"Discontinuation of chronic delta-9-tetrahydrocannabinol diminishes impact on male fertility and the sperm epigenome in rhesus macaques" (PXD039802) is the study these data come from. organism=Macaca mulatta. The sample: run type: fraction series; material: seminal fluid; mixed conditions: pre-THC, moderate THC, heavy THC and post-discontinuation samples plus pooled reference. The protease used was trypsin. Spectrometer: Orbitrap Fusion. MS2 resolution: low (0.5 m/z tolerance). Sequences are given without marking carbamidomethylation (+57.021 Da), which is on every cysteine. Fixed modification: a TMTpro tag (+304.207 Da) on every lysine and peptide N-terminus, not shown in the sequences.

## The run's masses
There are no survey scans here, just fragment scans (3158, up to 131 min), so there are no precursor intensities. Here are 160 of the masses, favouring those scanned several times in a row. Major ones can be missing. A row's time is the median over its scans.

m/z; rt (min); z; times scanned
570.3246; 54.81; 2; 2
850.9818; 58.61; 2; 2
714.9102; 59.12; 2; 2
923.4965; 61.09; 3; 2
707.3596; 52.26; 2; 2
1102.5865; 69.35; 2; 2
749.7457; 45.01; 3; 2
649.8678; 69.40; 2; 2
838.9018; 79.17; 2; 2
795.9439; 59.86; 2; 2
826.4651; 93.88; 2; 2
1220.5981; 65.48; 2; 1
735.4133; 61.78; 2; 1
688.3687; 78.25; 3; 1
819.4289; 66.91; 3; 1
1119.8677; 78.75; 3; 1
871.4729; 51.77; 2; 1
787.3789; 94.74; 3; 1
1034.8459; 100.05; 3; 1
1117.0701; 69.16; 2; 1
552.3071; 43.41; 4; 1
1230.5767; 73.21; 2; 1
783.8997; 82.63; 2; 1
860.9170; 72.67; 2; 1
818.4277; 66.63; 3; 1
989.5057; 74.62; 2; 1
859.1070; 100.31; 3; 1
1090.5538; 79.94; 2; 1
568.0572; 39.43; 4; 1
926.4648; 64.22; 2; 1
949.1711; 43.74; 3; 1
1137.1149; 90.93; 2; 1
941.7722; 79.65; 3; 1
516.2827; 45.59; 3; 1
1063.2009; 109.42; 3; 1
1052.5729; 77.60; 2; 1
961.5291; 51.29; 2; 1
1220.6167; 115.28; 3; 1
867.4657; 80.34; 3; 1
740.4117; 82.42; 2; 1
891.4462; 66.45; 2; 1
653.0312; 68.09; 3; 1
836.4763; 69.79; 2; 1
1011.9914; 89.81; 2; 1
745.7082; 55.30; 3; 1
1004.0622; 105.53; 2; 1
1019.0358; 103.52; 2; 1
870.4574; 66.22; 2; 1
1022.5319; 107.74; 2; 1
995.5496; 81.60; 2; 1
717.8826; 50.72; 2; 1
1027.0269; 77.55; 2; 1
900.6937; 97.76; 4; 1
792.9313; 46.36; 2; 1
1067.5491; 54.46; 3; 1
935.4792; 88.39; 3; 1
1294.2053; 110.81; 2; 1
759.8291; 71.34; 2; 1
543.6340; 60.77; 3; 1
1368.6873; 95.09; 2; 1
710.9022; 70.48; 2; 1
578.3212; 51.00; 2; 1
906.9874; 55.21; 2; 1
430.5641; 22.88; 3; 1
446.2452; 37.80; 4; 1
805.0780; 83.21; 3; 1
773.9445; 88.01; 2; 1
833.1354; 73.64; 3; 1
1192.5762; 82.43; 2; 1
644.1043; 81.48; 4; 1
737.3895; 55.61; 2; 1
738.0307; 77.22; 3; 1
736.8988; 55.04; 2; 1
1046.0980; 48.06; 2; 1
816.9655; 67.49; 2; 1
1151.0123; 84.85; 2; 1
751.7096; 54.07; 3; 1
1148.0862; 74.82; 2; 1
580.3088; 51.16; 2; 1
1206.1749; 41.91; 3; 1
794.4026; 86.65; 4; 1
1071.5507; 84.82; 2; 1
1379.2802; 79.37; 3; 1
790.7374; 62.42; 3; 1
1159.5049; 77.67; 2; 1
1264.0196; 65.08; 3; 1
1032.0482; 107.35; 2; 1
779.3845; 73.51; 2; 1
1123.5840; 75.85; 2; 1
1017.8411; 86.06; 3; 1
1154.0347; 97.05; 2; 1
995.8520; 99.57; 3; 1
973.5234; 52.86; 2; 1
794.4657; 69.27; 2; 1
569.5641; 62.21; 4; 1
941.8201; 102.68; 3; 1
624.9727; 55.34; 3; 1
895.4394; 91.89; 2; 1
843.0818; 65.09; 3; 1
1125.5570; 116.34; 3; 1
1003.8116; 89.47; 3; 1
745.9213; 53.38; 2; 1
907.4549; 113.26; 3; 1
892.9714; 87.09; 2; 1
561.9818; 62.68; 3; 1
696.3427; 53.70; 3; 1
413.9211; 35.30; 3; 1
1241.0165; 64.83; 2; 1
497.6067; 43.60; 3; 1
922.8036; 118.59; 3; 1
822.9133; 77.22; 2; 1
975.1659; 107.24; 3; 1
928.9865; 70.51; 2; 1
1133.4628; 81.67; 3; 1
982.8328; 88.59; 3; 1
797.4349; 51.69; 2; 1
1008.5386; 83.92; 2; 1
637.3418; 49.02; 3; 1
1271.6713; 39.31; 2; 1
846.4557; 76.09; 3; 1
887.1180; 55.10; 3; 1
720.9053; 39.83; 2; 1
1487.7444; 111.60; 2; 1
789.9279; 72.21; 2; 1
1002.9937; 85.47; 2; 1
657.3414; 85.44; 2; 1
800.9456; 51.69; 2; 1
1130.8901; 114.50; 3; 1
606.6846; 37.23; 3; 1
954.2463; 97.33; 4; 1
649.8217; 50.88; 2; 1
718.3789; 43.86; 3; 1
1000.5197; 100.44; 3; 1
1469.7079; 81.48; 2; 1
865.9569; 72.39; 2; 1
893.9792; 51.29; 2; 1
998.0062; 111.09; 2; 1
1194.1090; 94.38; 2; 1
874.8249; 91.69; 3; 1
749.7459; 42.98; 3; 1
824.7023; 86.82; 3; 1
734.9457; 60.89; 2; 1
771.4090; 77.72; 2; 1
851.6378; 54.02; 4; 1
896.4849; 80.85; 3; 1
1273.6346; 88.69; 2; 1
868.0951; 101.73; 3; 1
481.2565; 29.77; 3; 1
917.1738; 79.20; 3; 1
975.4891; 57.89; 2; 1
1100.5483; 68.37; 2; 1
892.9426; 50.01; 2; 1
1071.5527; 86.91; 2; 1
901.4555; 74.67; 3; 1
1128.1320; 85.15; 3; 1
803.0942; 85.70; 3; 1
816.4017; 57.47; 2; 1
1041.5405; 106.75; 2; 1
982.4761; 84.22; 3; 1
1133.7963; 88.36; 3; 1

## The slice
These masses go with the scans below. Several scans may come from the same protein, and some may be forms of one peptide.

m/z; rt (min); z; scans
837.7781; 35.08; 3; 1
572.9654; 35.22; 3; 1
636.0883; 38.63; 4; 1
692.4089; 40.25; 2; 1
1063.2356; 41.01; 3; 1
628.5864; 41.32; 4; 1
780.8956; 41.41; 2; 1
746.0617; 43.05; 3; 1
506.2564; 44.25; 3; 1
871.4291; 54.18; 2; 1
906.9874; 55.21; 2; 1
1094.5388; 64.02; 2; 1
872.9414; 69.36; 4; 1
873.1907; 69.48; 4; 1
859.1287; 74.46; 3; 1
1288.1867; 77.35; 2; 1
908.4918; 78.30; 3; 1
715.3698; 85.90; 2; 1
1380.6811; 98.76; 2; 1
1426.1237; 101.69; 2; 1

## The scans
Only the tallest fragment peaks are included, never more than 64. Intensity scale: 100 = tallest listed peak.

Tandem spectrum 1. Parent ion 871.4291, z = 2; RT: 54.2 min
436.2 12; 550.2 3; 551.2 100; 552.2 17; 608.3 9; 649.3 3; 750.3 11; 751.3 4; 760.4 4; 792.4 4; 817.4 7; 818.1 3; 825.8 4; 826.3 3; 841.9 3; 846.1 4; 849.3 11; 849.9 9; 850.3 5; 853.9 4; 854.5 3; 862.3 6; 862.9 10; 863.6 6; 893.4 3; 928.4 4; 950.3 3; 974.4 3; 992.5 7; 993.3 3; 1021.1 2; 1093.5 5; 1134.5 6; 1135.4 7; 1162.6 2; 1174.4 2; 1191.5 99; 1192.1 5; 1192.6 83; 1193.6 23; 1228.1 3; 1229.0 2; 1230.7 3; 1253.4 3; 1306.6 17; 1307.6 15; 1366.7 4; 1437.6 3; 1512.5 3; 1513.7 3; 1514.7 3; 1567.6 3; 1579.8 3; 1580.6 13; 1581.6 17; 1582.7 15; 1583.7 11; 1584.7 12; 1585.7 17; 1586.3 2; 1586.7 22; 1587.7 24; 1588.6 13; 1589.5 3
Proposed peptide: MDGPSTVTCINSR 0.99
What each peak is:
436.2  b1
551.2  b2
552.2  b2 isotope
608.3  b3
649.3  y5
750.3  y6
751.3  y6 isotope
792.4  b5
849.3  y7
862.3  prec-H2O++
893.4  b6
974.4  b7-H2O
992.5  b7
993.3  b7 isotope
1093.5  b8
1134.5  y10
1174.4  y11-NH3
1191.5  y11
1253.4  b9
1306.6  y12
1307.6  y12 isotope
1366.7  b10
1567.6  b12

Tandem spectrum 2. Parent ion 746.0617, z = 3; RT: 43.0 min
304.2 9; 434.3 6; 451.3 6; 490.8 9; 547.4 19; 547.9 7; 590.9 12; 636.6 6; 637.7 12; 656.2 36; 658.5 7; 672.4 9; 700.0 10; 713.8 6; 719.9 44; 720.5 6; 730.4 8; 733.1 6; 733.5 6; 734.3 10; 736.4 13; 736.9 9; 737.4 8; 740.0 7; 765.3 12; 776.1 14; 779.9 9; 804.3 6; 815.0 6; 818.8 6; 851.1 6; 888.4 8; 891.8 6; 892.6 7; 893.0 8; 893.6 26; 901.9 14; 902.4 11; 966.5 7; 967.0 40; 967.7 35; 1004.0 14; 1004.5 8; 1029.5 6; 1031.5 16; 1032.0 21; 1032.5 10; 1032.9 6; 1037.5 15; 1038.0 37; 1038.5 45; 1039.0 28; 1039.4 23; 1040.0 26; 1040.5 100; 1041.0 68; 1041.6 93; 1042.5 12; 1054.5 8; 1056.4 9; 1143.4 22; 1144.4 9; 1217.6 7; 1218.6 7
Proposed peptide: ENKISYQSSSAEER 0.99
What each peak is:
304.2  y2
434.3  b1
490.8  b3++
547.4  b4++
590.9  b5++
672.4  b6++
736.4  b7++
765.3  y7
779.9  b8++
893.0  y13-H2O++
901.9  y13++
967.0  b12++
1032.0  b13++
1056.4  y9
1143.4  y10
1144.4  y10 isotope

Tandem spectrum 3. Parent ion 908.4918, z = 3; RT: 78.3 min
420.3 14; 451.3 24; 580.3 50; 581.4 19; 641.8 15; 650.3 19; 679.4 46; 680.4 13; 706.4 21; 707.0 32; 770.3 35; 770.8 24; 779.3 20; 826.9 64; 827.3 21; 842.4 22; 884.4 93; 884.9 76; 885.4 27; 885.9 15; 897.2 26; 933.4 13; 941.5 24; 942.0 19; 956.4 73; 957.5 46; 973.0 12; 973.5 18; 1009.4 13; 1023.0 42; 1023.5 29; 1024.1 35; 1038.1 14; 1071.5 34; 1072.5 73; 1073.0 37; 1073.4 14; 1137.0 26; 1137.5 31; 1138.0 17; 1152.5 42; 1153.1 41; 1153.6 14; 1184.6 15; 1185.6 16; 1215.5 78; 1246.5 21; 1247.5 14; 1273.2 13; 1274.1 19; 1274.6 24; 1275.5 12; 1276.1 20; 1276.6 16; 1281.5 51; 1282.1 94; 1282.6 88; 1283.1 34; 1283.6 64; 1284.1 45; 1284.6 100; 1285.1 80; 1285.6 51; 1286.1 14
Proposed peptide: unidentified

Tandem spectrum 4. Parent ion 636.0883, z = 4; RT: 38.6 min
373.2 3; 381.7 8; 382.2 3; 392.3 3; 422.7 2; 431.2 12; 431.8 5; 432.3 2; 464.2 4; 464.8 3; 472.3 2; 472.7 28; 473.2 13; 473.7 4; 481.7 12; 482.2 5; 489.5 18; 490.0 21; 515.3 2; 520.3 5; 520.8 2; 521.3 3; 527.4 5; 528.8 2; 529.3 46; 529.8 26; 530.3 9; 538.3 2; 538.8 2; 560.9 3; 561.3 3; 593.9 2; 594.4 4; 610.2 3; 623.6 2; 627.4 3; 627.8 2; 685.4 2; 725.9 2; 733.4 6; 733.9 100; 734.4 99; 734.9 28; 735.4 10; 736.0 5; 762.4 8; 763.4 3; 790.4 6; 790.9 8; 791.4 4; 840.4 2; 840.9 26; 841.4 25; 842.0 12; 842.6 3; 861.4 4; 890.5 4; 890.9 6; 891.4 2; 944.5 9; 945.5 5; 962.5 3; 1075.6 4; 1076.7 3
Proposed peptide: SQNQVTIPSQDQEHGHK 0.90
What each peak is:
381.7  b4++
392.3  b1
431.2  b5++
481.7  b6++
490.0  y10+++
520.3  b2
627.4  y3-H2O
733.9  y10++
762.4  b4
763.4  b4 isotope
790.9  y11++
840.9  y12++
861.4  b5
890.5  y13++
944.5  b6-H2O
962.5  b6

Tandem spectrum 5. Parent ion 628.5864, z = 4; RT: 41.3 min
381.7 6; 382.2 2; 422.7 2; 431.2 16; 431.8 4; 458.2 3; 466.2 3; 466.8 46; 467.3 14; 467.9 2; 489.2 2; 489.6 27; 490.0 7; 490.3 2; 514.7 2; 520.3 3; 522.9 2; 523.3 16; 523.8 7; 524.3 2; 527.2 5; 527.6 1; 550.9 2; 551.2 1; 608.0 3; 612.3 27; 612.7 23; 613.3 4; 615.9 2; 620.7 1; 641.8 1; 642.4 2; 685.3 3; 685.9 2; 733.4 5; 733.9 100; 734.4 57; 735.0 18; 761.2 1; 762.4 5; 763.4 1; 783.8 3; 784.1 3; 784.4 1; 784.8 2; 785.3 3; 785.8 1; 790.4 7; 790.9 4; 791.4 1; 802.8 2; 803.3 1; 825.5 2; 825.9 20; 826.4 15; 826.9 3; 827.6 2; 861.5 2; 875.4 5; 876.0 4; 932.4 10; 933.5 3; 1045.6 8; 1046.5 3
Proposed peptide: SQNQVAIPSQDQEHGHK 0.90
What each peak is:
431.2  b5++
466.8  b6++
489.6  y10+++
520.3  b2
523.3  b7++
685.3  y9++
733.9  y10++
762.4  b4
763.4  b4 isotope
790.4  y11++
825.9  y12++
861.5  b5
875.4  y13++
932.4  b6
933.5  b6 isotope
1045.6  b7
1046.5  b7 isotope

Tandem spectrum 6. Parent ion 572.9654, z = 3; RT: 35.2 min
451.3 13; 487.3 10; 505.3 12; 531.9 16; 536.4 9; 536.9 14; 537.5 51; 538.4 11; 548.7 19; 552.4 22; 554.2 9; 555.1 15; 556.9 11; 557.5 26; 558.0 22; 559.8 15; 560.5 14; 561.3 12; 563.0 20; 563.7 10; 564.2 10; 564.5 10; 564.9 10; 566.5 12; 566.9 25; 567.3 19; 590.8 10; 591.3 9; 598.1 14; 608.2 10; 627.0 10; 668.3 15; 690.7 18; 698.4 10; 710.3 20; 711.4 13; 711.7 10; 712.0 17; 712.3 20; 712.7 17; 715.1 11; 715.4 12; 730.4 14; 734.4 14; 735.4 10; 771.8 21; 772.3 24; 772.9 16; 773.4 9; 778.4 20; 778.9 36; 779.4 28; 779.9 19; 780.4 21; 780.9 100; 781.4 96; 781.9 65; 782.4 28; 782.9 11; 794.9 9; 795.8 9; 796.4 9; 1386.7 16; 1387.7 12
Proposed peptide: ISYQSSSAEERR 0.90
What each peak is:
487.3  b2-H2O
505.3  b2
567.3  prec-H2O+++
668.3  b3
771.8  b11++
778.4  b4-H2O
779.4  b4-NH3
796.4  b4
1386.7  b10
1387.7  b10 isotope

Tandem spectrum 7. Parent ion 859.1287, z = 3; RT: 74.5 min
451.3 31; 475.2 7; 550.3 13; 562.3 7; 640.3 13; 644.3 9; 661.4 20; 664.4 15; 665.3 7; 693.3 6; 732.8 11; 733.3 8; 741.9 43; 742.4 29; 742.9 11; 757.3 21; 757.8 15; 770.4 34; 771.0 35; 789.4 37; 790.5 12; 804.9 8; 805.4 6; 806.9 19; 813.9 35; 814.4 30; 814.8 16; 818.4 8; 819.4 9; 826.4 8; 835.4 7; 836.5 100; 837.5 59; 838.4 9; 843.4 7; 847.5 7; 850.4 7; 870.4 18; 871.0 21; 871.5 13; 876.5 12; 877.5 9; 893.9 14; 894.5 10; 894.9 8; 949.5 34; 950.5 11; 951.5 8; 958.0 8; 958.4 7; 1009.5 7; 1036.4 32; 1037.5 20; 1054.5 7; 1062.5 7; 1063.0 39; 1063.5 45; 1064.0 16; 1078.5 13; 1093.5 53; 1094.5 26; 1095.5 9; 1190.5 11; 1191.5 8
Proposed peptide: EQVQSCGPPPELLN[Deamidated]GNVK 0.90; else EQVQSCGPPPELLNGN[Deamidated]VK 0.10
Positional isomers that this scan does not fully resolve.
What each peak is (best match):
451.3  y1
475.2  y6++
550.3  y2
562.3  b2
644.3  b9++ or b3-NH3
661.4  b3
664.4  y3
665.3  y3 isotope
732.8  y11-H2O++
741.9  y11++
757.3  b11++
770.4  y12++
789.4  b4
790.5  b4 isotope
804.9  b12-H2O++
813.9  b12++
818.4  y5-H2O
819.4  y5-NH3
836.5  y5
837.5  y5 isotope
850.4  y13++
871.0  b13++
876.5  b5
893.9  y14++
949.5  y6
950.5  y6 isotope
958.0  y15++
1036.4  b6
1037.5  b6 isotope
1063.5  b17++
1093.5  b7
1094.5  b7 isotope
1190.5  b8

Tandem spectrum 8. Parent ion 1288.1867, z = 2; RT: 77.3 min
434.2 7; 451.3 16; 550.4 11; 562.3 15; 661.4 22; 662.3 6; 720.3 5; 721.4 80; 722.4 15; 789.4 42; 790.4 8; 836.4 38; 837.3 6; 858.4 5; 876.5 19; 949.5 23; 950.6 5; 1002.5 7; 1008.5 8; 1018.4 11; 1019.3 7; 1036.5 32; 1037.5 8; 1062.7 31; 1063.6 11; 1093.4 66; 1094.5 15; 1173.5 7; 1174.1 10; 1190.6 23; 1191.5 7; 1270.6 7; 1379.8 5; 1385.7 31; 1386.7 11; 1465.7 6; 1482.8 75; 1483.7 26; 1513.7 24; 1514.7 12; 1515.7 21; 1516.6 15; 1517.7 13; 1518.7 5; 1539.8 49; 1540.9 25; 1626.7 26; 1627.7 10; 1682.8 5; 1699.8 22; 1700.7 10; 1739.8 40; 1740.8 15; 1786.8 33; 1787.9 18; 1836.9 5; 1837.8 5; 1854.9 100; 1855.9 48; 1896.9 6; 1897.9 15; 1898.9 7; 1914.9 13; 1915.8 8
Same neutral mass as scan 7, in a different charge state, but 3 min later. Recurring here: scan 7's b5, b6, b7, b8, y1, y2, y5 and y6.
Proposed peptide: EQVQSCGPPPELLN[Deamidated]GNVK 0.98
What each peak is:
451.3  y1
550.4  y2
562.3  b2
661.4  b3
662.3  b3 isotope
721.4  y4
722.4  y4 isotope
789.4  b4
790.4  b4 isotope
836.4  y5
837.3  y5 isotope
858.4  b5-H2O
876.5  b5
949.5  y6
950.6  y6 isotope
1008.5  a6
1018.4  b6-H2O
1036.5  b6
1037.5  b6 isotope
1062.7  y7
1063.6  y7 isotope
1093.4  b7
1094.5  b7 isotope
1173.5  b8-NH3
1190.6  b8
1385.7  y10
1386.7  y10 isotope
1465.7  y11-NH3
1482.8  y11
1483.7  y11 isotope
1513.7  b11
1514.7  b11 isotope
1539.8  y12
1540.9  y12 isotope
1626.7  b12
1627.7  b12 isotope
1682.8  y13-NH3
1699.8  y13
1700.7  y13 isotope
1739.8  b13
1740.8  b13 isotope
1786.8  y14
1787.9  y14 isotope
1836.9  b14-H2O
1854.9  b14
1855.9  b14 isotope
1896.9  y15-H2O
1897.9  y15-NH3
1898.9  y15-NH3 isotope
1914.9  y15
1915.8  y15 isotope

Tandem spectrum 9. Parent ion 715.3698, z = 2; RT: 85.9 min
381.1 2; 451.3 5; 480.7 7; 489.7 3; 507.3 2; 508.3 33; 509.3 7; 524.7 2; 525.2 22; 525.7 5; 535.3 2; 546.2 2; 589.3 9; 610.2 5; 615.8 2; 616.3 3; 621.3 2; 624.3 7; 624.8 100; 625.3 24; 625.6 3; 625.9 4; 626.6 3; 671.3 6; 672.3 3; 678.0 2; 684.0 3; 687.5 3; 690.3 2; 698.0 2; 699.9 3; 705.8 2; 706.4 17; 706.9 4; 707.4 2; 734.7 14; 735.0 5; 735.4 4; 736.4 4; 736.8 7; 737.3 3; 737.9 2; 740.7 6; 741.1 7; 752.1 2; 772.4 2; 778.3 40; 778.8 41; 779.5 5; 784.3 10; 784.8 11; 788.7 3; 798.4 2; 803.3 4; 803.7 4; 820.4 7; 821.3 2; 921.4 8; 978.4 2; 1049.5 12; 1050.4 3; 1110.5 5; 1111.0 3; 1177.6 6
Proposed peptide: MVGDLTGAQAY 0.90
What each peak is:
381.1  y3
507.3  a2
535.3  b2
610.2  y6
706.4  prec-H2O++
921.4  b6
978.4  b7
1049.5  b8
1050.4  b8 isotope
1177.6  b9

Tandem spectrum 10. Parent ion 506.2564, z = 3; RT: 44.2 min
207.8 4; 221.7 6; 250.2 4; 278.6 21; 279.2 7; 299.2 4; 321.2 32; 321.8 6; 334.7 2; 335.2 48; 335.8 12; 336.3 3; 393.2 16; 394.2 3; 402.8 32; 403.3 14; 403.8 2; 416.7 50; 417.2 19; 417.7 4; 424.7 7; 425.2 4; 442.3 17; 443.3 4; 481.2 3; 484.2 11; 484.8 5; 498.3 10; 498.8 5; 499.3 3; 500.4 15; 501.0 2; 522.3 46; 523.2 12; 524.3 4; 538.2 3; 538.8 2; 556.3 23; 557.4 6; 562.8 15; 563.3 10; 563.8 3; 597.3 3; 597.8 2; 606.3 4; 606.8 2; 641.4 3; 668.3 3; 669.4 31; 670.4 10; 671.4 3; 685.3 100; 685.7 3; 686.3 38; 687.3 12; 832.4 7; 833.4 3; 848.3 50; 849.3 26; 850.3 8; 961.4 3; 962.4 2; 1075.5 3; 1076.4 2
Proposed peptide: HGGLYYESMR 0.99
What each peak is:
221.7  b1++
250.2  b2++
278.6  b3++
335.2  b4++
393.2  y3
394.2  y3 isotope
416.7  b5++
424.7  y6++
442.3  b1
443.3  b1 isotope
498.3  b6++
500.4  prec-H2O+++
522.3  y4
523.2  y4 isotope
556.3  b3
557.4  b3 isotope
562.8  b7++
606.3  b8++
641.4  a4
669.4  b4
670.4  b4 isotope
685.3  y5
832.4  b5
833.4  b5 isotope
848.3  y6
849.3  y6 isotope
961.4  y7
962.4  y7 isotope
1075.5  y9
1076.4  y9 isotope

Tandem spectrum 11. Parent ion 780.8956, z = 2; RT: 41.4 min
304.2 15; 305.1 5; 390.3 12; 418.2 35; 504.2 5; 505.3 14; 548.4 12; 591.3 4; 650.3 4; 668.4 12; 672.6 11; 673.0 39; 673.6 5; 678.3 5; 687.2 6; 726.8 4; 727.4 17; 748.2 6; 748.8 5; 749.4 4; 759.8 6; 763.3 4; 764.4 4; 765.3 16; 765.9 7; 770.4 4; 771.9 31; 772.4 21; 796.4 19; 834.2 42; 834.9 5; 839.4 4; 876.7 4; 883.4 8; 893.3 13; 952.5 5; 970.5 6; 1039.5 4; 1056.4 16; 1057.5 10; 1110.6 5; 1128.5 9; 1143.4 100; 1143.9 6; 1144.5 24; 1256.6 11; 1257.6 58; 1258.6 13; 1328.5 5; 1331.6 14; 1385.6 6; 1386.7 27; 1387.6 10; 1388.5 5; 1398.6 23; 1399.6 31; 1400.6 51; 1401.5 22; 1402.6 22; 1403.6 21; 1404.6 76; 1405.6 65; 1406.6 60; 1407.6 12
Against scan 6, this peptide measures about 156.10 Da lighter. The peaks in common include scan 6's b2, b3, b4 and b10.
Proposed peptide: ISYQSSSAEER 0.99
What each peak is:
304.2  y2
390.3  a1
418.2  b1
504.2  y4
505.3  b2
591.3  y5
650.3  b3-H2O
668.4  b3
678.3  y6
748.2  y7-NH3
765.3  y7
771.9  prec-H2O++
796.4  b4
883.4  b5
893.3  y8
952.5  b6-H2O
970.5  b6
1039.5  b7-H2O
1056.4  y9
1110.6  b8-H2O
1128.5  b8
1143.4  y10
1257.6  b9
1258.6  b9 isotope
1386.7  b10
1387.6  b10 isotope

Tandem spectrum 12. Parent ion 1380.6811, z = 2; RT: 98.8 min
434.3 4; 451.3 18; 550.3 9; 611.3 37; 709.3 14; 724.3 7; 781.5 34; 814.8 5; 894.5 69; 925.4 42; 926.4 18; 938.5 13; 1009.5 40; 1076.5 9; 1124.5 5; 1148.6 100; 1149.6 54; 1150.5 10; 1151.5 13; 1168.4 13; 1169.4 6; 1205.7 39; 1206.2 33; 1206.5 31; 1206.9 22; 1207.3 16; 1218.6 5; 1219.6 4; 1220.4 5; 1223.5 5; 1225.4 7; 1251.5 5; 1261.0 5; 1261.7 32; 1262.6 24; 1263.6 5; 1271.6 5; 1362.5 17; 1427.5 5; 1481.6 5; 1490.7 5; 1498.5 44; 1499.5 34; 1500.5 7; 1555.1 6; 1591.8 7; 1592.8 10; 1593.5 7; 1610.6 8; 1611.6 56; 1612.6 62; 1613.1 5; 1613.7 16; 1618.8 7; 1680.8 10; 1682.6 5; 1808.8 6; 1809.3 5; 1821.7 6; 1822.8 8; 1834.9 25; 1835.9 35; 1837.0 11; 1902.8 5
Proposed peptide: ECDTDGWTNDIPICEVVK picked at isotope +1 0.99
What each peak is:
451.3  y1
550.3  y2
709.3  b3
925.4  b5
926.4  b5 isotope
938.5  y5
1148.6  y7
1149.6  y7 isotope
1168.4  b7
1169.4  b7 isotope
1251.5  b8-H2O
1261.7  y8
1262.6  y8 isotope
1481.6  b10-NH3
1490.7  y10
1498.5  b10
1499.5  b10 isotope
1591.8  y11
1611.6  b11
1612.6  b11 isotope
1680.8  a12
1821.7  b13
1822.8  b13 isotope
1834.9  y13

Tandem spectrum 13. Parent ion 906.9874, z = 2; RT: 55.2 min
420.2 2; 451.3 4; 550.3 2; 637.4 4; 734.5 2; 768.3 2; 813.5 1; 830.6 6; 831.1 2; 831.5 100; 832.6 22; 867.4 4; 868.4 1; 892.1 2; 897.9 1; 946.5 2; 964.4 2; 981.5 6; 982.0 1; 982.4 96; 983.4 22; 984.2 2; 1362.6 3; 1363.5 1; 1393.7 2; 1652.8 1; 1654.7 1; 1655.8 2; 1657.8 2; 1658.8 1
Proposed peptide: DTSCVDPPSVK 0.99
What each peak is:
420.2  b1
451.3  y1
550.3  y2
637.4  y3
734.5  y4
768.3  b4
813.5  y5-H2O
831.5  y5
832.6  y5 isotope
867.4  b5
868.4  b5 isotope
946.5  y6
964.4  b6-H2O
982.4  b6
983.4  b6 isotope
1362.6  b10
1363.5  b10 isotope

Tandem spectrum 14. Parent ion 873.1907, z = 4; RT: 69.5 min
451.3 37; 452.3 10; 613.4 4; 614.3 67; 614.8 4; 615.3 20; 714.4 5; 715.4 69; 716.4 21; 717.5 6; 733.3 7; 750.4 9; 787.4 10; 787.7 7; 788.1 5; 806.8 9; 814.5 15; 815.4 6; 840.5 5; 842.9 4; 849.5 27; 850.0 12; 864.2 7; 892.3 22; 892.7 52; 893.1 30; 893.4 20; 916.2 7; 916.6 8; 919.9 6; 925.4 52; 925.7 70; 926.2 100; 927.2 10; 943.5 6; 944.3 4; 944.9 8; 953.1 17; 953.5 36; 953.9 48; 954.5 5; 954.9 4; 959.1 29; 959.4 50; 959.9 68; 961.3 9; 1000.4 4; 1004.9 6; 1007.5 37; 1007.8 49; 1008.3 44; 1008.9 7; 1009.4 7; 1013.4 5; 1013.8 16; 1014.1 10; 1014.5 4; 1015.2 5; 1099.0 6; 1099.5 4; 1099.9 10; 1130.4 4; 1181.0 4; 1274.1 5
Proposed peptide: SPPEISHGVVAHTSDSYQYGEEVTYK picked at isotope +1 0.70; else SPPEISHGVVAHTSDSYQ[Deamidated]YGEEVTYK 0.10
The extra dalton could be deamidation or an isotope peak.
What each peak is (best match):
451.3  y1
452.3  y1 isotope
614.3  y2
715.4  y3 or b4
814.5  y4
815.4  y4 isotope
849.5  b21+++
892.7  b22+++
925.4  y22+++ or b23+++
943.5  y5
944.9  b16-H2O++ or b16-NH3++
953.9  b16++
959.4  b24+++
1013.8  b25+++
1099.0  b18++

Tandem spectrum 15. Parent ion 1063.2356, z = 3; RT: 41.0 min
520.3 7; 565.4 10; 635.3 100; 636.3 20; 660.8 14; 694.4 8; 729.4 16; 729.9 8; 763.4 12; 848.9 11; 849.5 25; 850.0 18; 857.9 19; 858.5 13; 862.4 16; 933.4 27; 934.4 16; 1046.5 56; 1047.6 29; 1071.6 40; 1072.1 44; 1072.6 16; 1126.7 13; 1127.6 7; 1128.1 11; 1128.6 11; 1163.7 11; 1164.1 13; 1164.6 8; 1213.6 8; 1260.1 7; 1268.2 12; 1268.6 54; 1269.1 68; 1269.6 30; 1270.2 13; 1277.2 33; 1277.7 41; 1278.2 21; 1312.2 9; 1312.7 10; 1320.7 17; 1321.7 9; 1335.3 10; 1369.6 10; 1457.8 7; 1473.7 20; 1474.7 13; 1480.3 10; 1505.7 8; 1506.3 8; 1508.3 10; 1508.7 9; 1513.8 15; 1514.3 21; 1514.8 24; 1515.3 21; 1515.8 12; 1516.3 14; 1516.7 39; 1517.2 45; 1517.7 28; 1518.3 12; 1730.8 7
Compared with scan 5, the neutral mass is about 676.37 Da heavier. Recurring here: scan 5's b2. Moved by the same mass, divided by the ion's charge: that scan's y10++ to 1072.1 (y13++ here), y11++ to 1128.6 (y14++ here), y12++ to 1164.1 (y15++ here).
Proposed peptide: SQN[Deamidated]QVAIPSQDQEHGHKENK 0.90; else SQ[Deamidated]NQVAIPSQDQEHGHKENK 0.05
Positional isomers that this scan does not fully resolve.
What each peak is (best match):
520.3  b2
565.4  y2
635.3  b3
636.3  b3 isotope
660.8  y6++
694.4  y3
729.4  y7++
763.4  b4
857.9  y9++
862.4  b5
933.4  b6
1046.5  b7
1047.6  b7 isotope
1072.1  y13++
1126.7  y4
1127.6  y4 isotope
1128.6  y14++
1164.1  y15++
1213.6  b9-NH3 or y16++
1268.2  y17-H2O++
1277.7  y17++
1312.2  b18++
1320.7  y6
1321.7  y6 isotope
1369.6  b19++
1457.8  y7
1473.7  b11
1474.7  b11 isotope
1730.8  b13

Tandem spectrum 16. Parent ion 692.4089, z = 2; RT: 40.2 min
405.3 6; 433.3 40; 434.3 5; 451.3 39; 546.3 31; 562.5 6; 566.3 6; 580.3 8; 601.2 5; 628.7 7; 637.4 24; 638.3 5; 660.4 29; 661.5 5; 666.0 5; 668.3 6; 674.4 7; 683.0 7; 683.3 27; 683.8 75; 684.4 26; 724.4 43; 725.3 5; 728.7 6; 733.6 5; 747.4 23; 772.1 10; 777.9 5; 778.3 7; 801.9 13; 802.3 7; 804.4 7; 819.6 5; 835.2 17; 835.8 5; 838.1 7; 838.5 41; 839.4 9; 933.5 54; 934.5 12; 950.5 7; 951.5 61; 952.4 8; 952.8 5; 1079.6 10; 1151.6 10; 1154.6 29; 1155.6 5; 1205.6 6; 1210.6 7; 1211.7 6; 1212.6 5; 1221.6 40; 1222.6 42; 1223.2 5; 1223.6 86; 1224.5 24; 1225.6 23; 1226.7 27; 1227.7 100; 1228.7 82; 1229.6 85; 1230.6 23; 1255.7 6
Proposed peptide: QLNSGEK 0.99
What each peak is:
405.3  a1
433.3  b1
451.3  y1
546.3  b2
580.3  y2
637.4  y3
638.3  y3 isotope
660.4  b3
661.5  b3 isotope
683.8  prec-H2O++
724.4  y4
725.3  y4 isotope
747.4  b4
804.4  b5
838.5  y5
839.4  y5 isotope
933.5  b6
951.5  y6
952.4  y6 isotope

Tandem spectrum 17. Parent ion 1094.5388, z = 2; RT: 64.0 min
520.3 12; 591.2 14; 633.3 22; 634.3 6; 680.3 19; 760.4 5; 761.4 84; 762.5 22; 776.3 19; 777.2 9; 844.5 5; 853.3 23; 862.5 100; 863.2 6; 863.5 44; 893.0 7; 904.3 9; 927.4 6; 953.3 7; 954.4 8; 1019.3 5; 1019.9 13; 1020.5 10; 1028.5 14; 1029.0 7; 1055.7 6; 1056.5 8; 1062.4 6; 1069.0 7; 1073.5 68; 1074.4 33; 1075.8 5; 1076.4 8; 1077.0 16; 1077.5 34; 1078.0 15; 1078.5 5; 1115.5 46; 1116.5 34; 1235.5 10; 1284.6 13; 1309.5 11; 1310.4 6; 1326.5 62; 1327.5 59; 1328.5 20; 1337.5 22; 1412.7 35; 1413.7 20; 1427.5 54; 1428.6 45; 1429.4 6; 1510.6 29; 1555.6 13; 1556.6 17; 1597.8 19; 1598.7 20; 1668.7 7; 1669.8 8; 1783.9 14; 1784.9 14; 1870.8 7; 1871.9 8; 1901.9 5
Proposed peptide: SQIQTPNPNQGQWSGQN 0.99
What each peak is:
520.3  b2
591.2  y5
633.3  b3
634.3  b3 isotope
761.4  b4
762.5  b4 isotope
776.3  y7
777.2  y7 isotope
844.5  b5-H2O
862.5  b5
904.3  y8
1055.7  b7-H2O
1056.5  b7-NH3
1073.5  b7
1074.4  b7 isotope
1115.5  y10
1116.5  y10 isotope
1284.6  b9
1309.5  y12-NH3
1310.4  y12-NH3 isotope
1326.5  y12
1327.5  y12 isotope
1412.7  b10
1413.7  b10 isotope
1427.5  y13
1428.6  y13 isotope
1555.6  y14
1597.8  b12
1598.7  b12 isotope
1668.7  y15
1669.8  y15 isotope
1783.9  b13
1784.9  b13 isotope
1870.8  b14
1871.9  b14 isotope

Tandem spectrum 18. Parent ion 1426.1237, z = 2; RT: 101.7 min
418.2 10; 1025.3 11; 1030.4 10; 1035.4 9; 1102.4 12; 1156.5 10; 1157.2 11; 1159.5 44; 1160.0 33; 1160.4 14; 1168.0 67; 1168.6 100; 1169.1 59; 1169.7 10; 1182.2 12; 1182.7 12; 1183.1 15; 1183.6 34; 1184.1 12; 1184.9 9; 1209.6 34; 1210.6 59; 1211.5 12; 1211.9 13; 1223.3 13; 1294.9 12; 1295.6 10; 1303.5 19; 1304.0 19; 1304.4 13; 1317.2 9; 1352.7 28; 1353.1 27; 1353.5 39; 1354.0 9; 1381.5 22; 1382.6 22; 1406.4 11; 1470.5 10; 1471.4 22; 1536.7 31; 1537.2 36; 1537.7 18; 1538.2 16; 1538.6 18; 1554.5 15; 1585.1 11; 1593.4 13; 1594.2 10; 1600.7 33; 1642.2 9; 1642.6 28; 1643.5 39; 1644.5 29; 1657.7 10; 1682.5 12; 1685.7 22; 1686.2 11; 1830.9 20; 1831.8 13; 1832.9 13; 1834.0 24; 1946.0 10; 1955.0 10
Proposed peptide: LPGMEYVDGDFQCHTFDSSNVE 0.50
What each peak is:
418.2  b1
1035.4  y9
1159.5  b17++
1160.0  y20-H2O++
1209.6  b8
1352.7  b21++
1353.5  a10
1381.5  b10
1382.6  b10 isotope
1470.5  y12
1642.6  y14

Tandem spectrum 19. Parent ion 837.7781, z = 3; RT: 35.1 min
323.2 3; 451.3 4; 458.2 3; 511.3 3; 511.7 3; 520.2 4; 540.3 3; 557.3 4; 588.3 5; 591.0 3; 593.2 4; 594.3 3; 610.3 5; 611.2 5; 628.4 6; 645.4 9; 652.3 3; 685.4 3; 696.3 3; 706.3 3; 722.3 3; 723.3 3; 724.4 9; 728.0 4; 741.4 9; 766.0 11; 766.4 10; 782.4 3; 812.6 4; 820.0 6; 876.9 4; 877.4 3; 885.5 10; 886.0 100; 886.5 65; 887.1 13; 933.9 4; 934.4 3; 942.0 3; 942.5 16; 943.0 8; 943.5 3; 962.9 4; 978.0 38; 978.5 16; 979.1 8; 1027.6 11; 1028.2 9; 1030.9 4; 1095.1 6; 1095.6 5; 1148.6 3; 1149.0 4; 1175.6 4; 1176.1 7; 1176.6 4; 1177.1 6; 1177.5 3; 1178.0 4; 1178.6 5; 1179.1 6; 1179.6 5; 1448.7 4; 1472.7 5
Proposed peptide: SQNQVAIPSQDQEHGHK 0.90
What each peak is:
323.2  y3++
451.3  y1
588.3  y2
628.4  y3-NH3
645.4  y3
685.4  y9++
782.4  y4
933.9  b14++
1027.6  b7-H2O
1030.9  b16++
1472.7  b11

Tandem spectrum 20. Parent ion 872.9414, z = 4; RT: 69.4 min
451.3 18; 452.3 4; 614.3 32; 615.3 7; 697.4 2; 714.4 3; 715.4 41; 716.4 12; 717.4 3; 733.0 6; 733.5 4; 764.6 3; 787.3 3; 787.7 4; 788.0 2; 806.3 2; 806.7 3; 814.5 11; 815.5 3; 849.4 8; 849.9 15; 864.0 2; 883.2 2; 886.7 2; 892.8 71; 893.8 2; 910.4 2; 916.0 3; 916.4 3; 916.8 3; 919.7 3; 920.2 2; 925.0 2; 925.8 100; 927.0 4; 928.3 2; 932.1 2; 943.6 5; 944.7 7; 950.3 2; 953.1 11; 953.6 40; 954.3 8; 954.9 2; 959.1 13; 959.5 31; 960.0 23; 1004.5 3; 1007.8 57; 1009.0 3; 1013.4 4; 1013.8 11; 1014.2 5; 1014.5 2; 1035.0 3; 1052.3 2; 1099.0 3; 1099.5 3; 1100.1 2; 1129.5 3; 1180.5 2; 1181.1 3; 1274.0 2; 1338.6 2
Proposed peptide: SPPEISHGVVAHTSDSYQYGEEVTYK 0.99
What each peak is:
451.3  y1
452.3  y1 isotope
614.3  y2
615.3  y2 isotope
715.4  y3 or b4
814.5  y4
815.5  y4 isotope
892.8  b22+++
925.8  y22+++ or b23+++
943.6  y5
953.6  b16++
959.5  b24+++
1013.8  b25+++
1035.0  b17++
1099.0  b18++
1129.5  y7
1180.5  b19++

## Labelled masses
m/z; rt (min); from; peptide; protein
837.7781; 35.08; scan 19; SQNQVAIPSQDQEHGHK; SEMG2
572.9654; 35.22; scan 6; ISYQSSSAEERR; SEMG2
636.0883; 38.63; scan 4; SQNQVTIPSQDQEHGHK; SEMG2
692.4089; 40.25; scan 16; QLNSGEK; SEMG2
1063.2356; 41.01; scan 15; SQN[Deamidated]QVAIPSQDQEHGHKENK (site uncertain); SEMG2
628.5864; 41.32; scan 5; SQNQVAIPSQDQEHGHK; SEMG2
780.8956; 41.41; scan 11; ISYQSSSAEER; SEMG2
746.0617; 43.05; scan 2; ENKISYQSSSAEER; SEMG2
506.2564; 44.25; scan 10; HGGLYYESMR; CFH
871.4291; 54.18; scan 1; MDGPSTVTCINSR; CFH
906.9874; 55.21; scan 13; DTSCVDPPSVK; CFH
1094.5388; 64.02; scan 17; SQIQTPNPNQGQWSGQN; SEMG2
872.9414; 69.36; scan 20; SPPEISHGVVAHTSDSYQYGEEVTYK; CFH
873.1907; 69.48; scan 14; SPPEISHGVVAHTSDSYQYGEEVTYK picked at isotope +1 (uncertain); CFH, if the peptide is right
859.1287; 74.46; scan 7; EQVQSCGPPPELLN[Deamidated]GNVK (site uncertain); CFH
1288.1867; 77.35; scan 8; EQVQSCGPPPELLN[Deamidated]GNVK; CFH
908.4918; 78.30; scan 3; unassigned; -
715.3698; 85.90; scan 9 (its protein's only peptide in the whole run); MVGDLTGAQAY; Interferon-induced transmembrane protein 3 (G7NIP1) (rests on one peptide)
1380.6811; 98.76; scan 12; ECDTDGWTNDIPICEVVK picked at isotope +1; CFH
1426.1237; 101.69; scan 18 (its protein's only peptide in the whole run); LPGMEYVDGDFQCHTFDSSNVE (uncertain); IGFBP5, if the peptide is right (rests on one peptide)

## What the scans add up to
- Scans 1, 7, 8, 10, 12, 13 and 20: 6 peptides of Complement factor H (CFH, H9H3P6). These scans cover residues 128-145, 332-341, 625-642, 933-958, 1024-1036 and 1045-1055 of its 1235 residues. Scan 14 may belong here too.
- Scans 2, 4, 5, 6, 11, 15, 16, 17 and 19: 8 peptides of Semenogelin-2 (SEMG2, Q95196). These scans cover residues 330-361, 510-529, 541-547 and 630-646 of its 706 residues.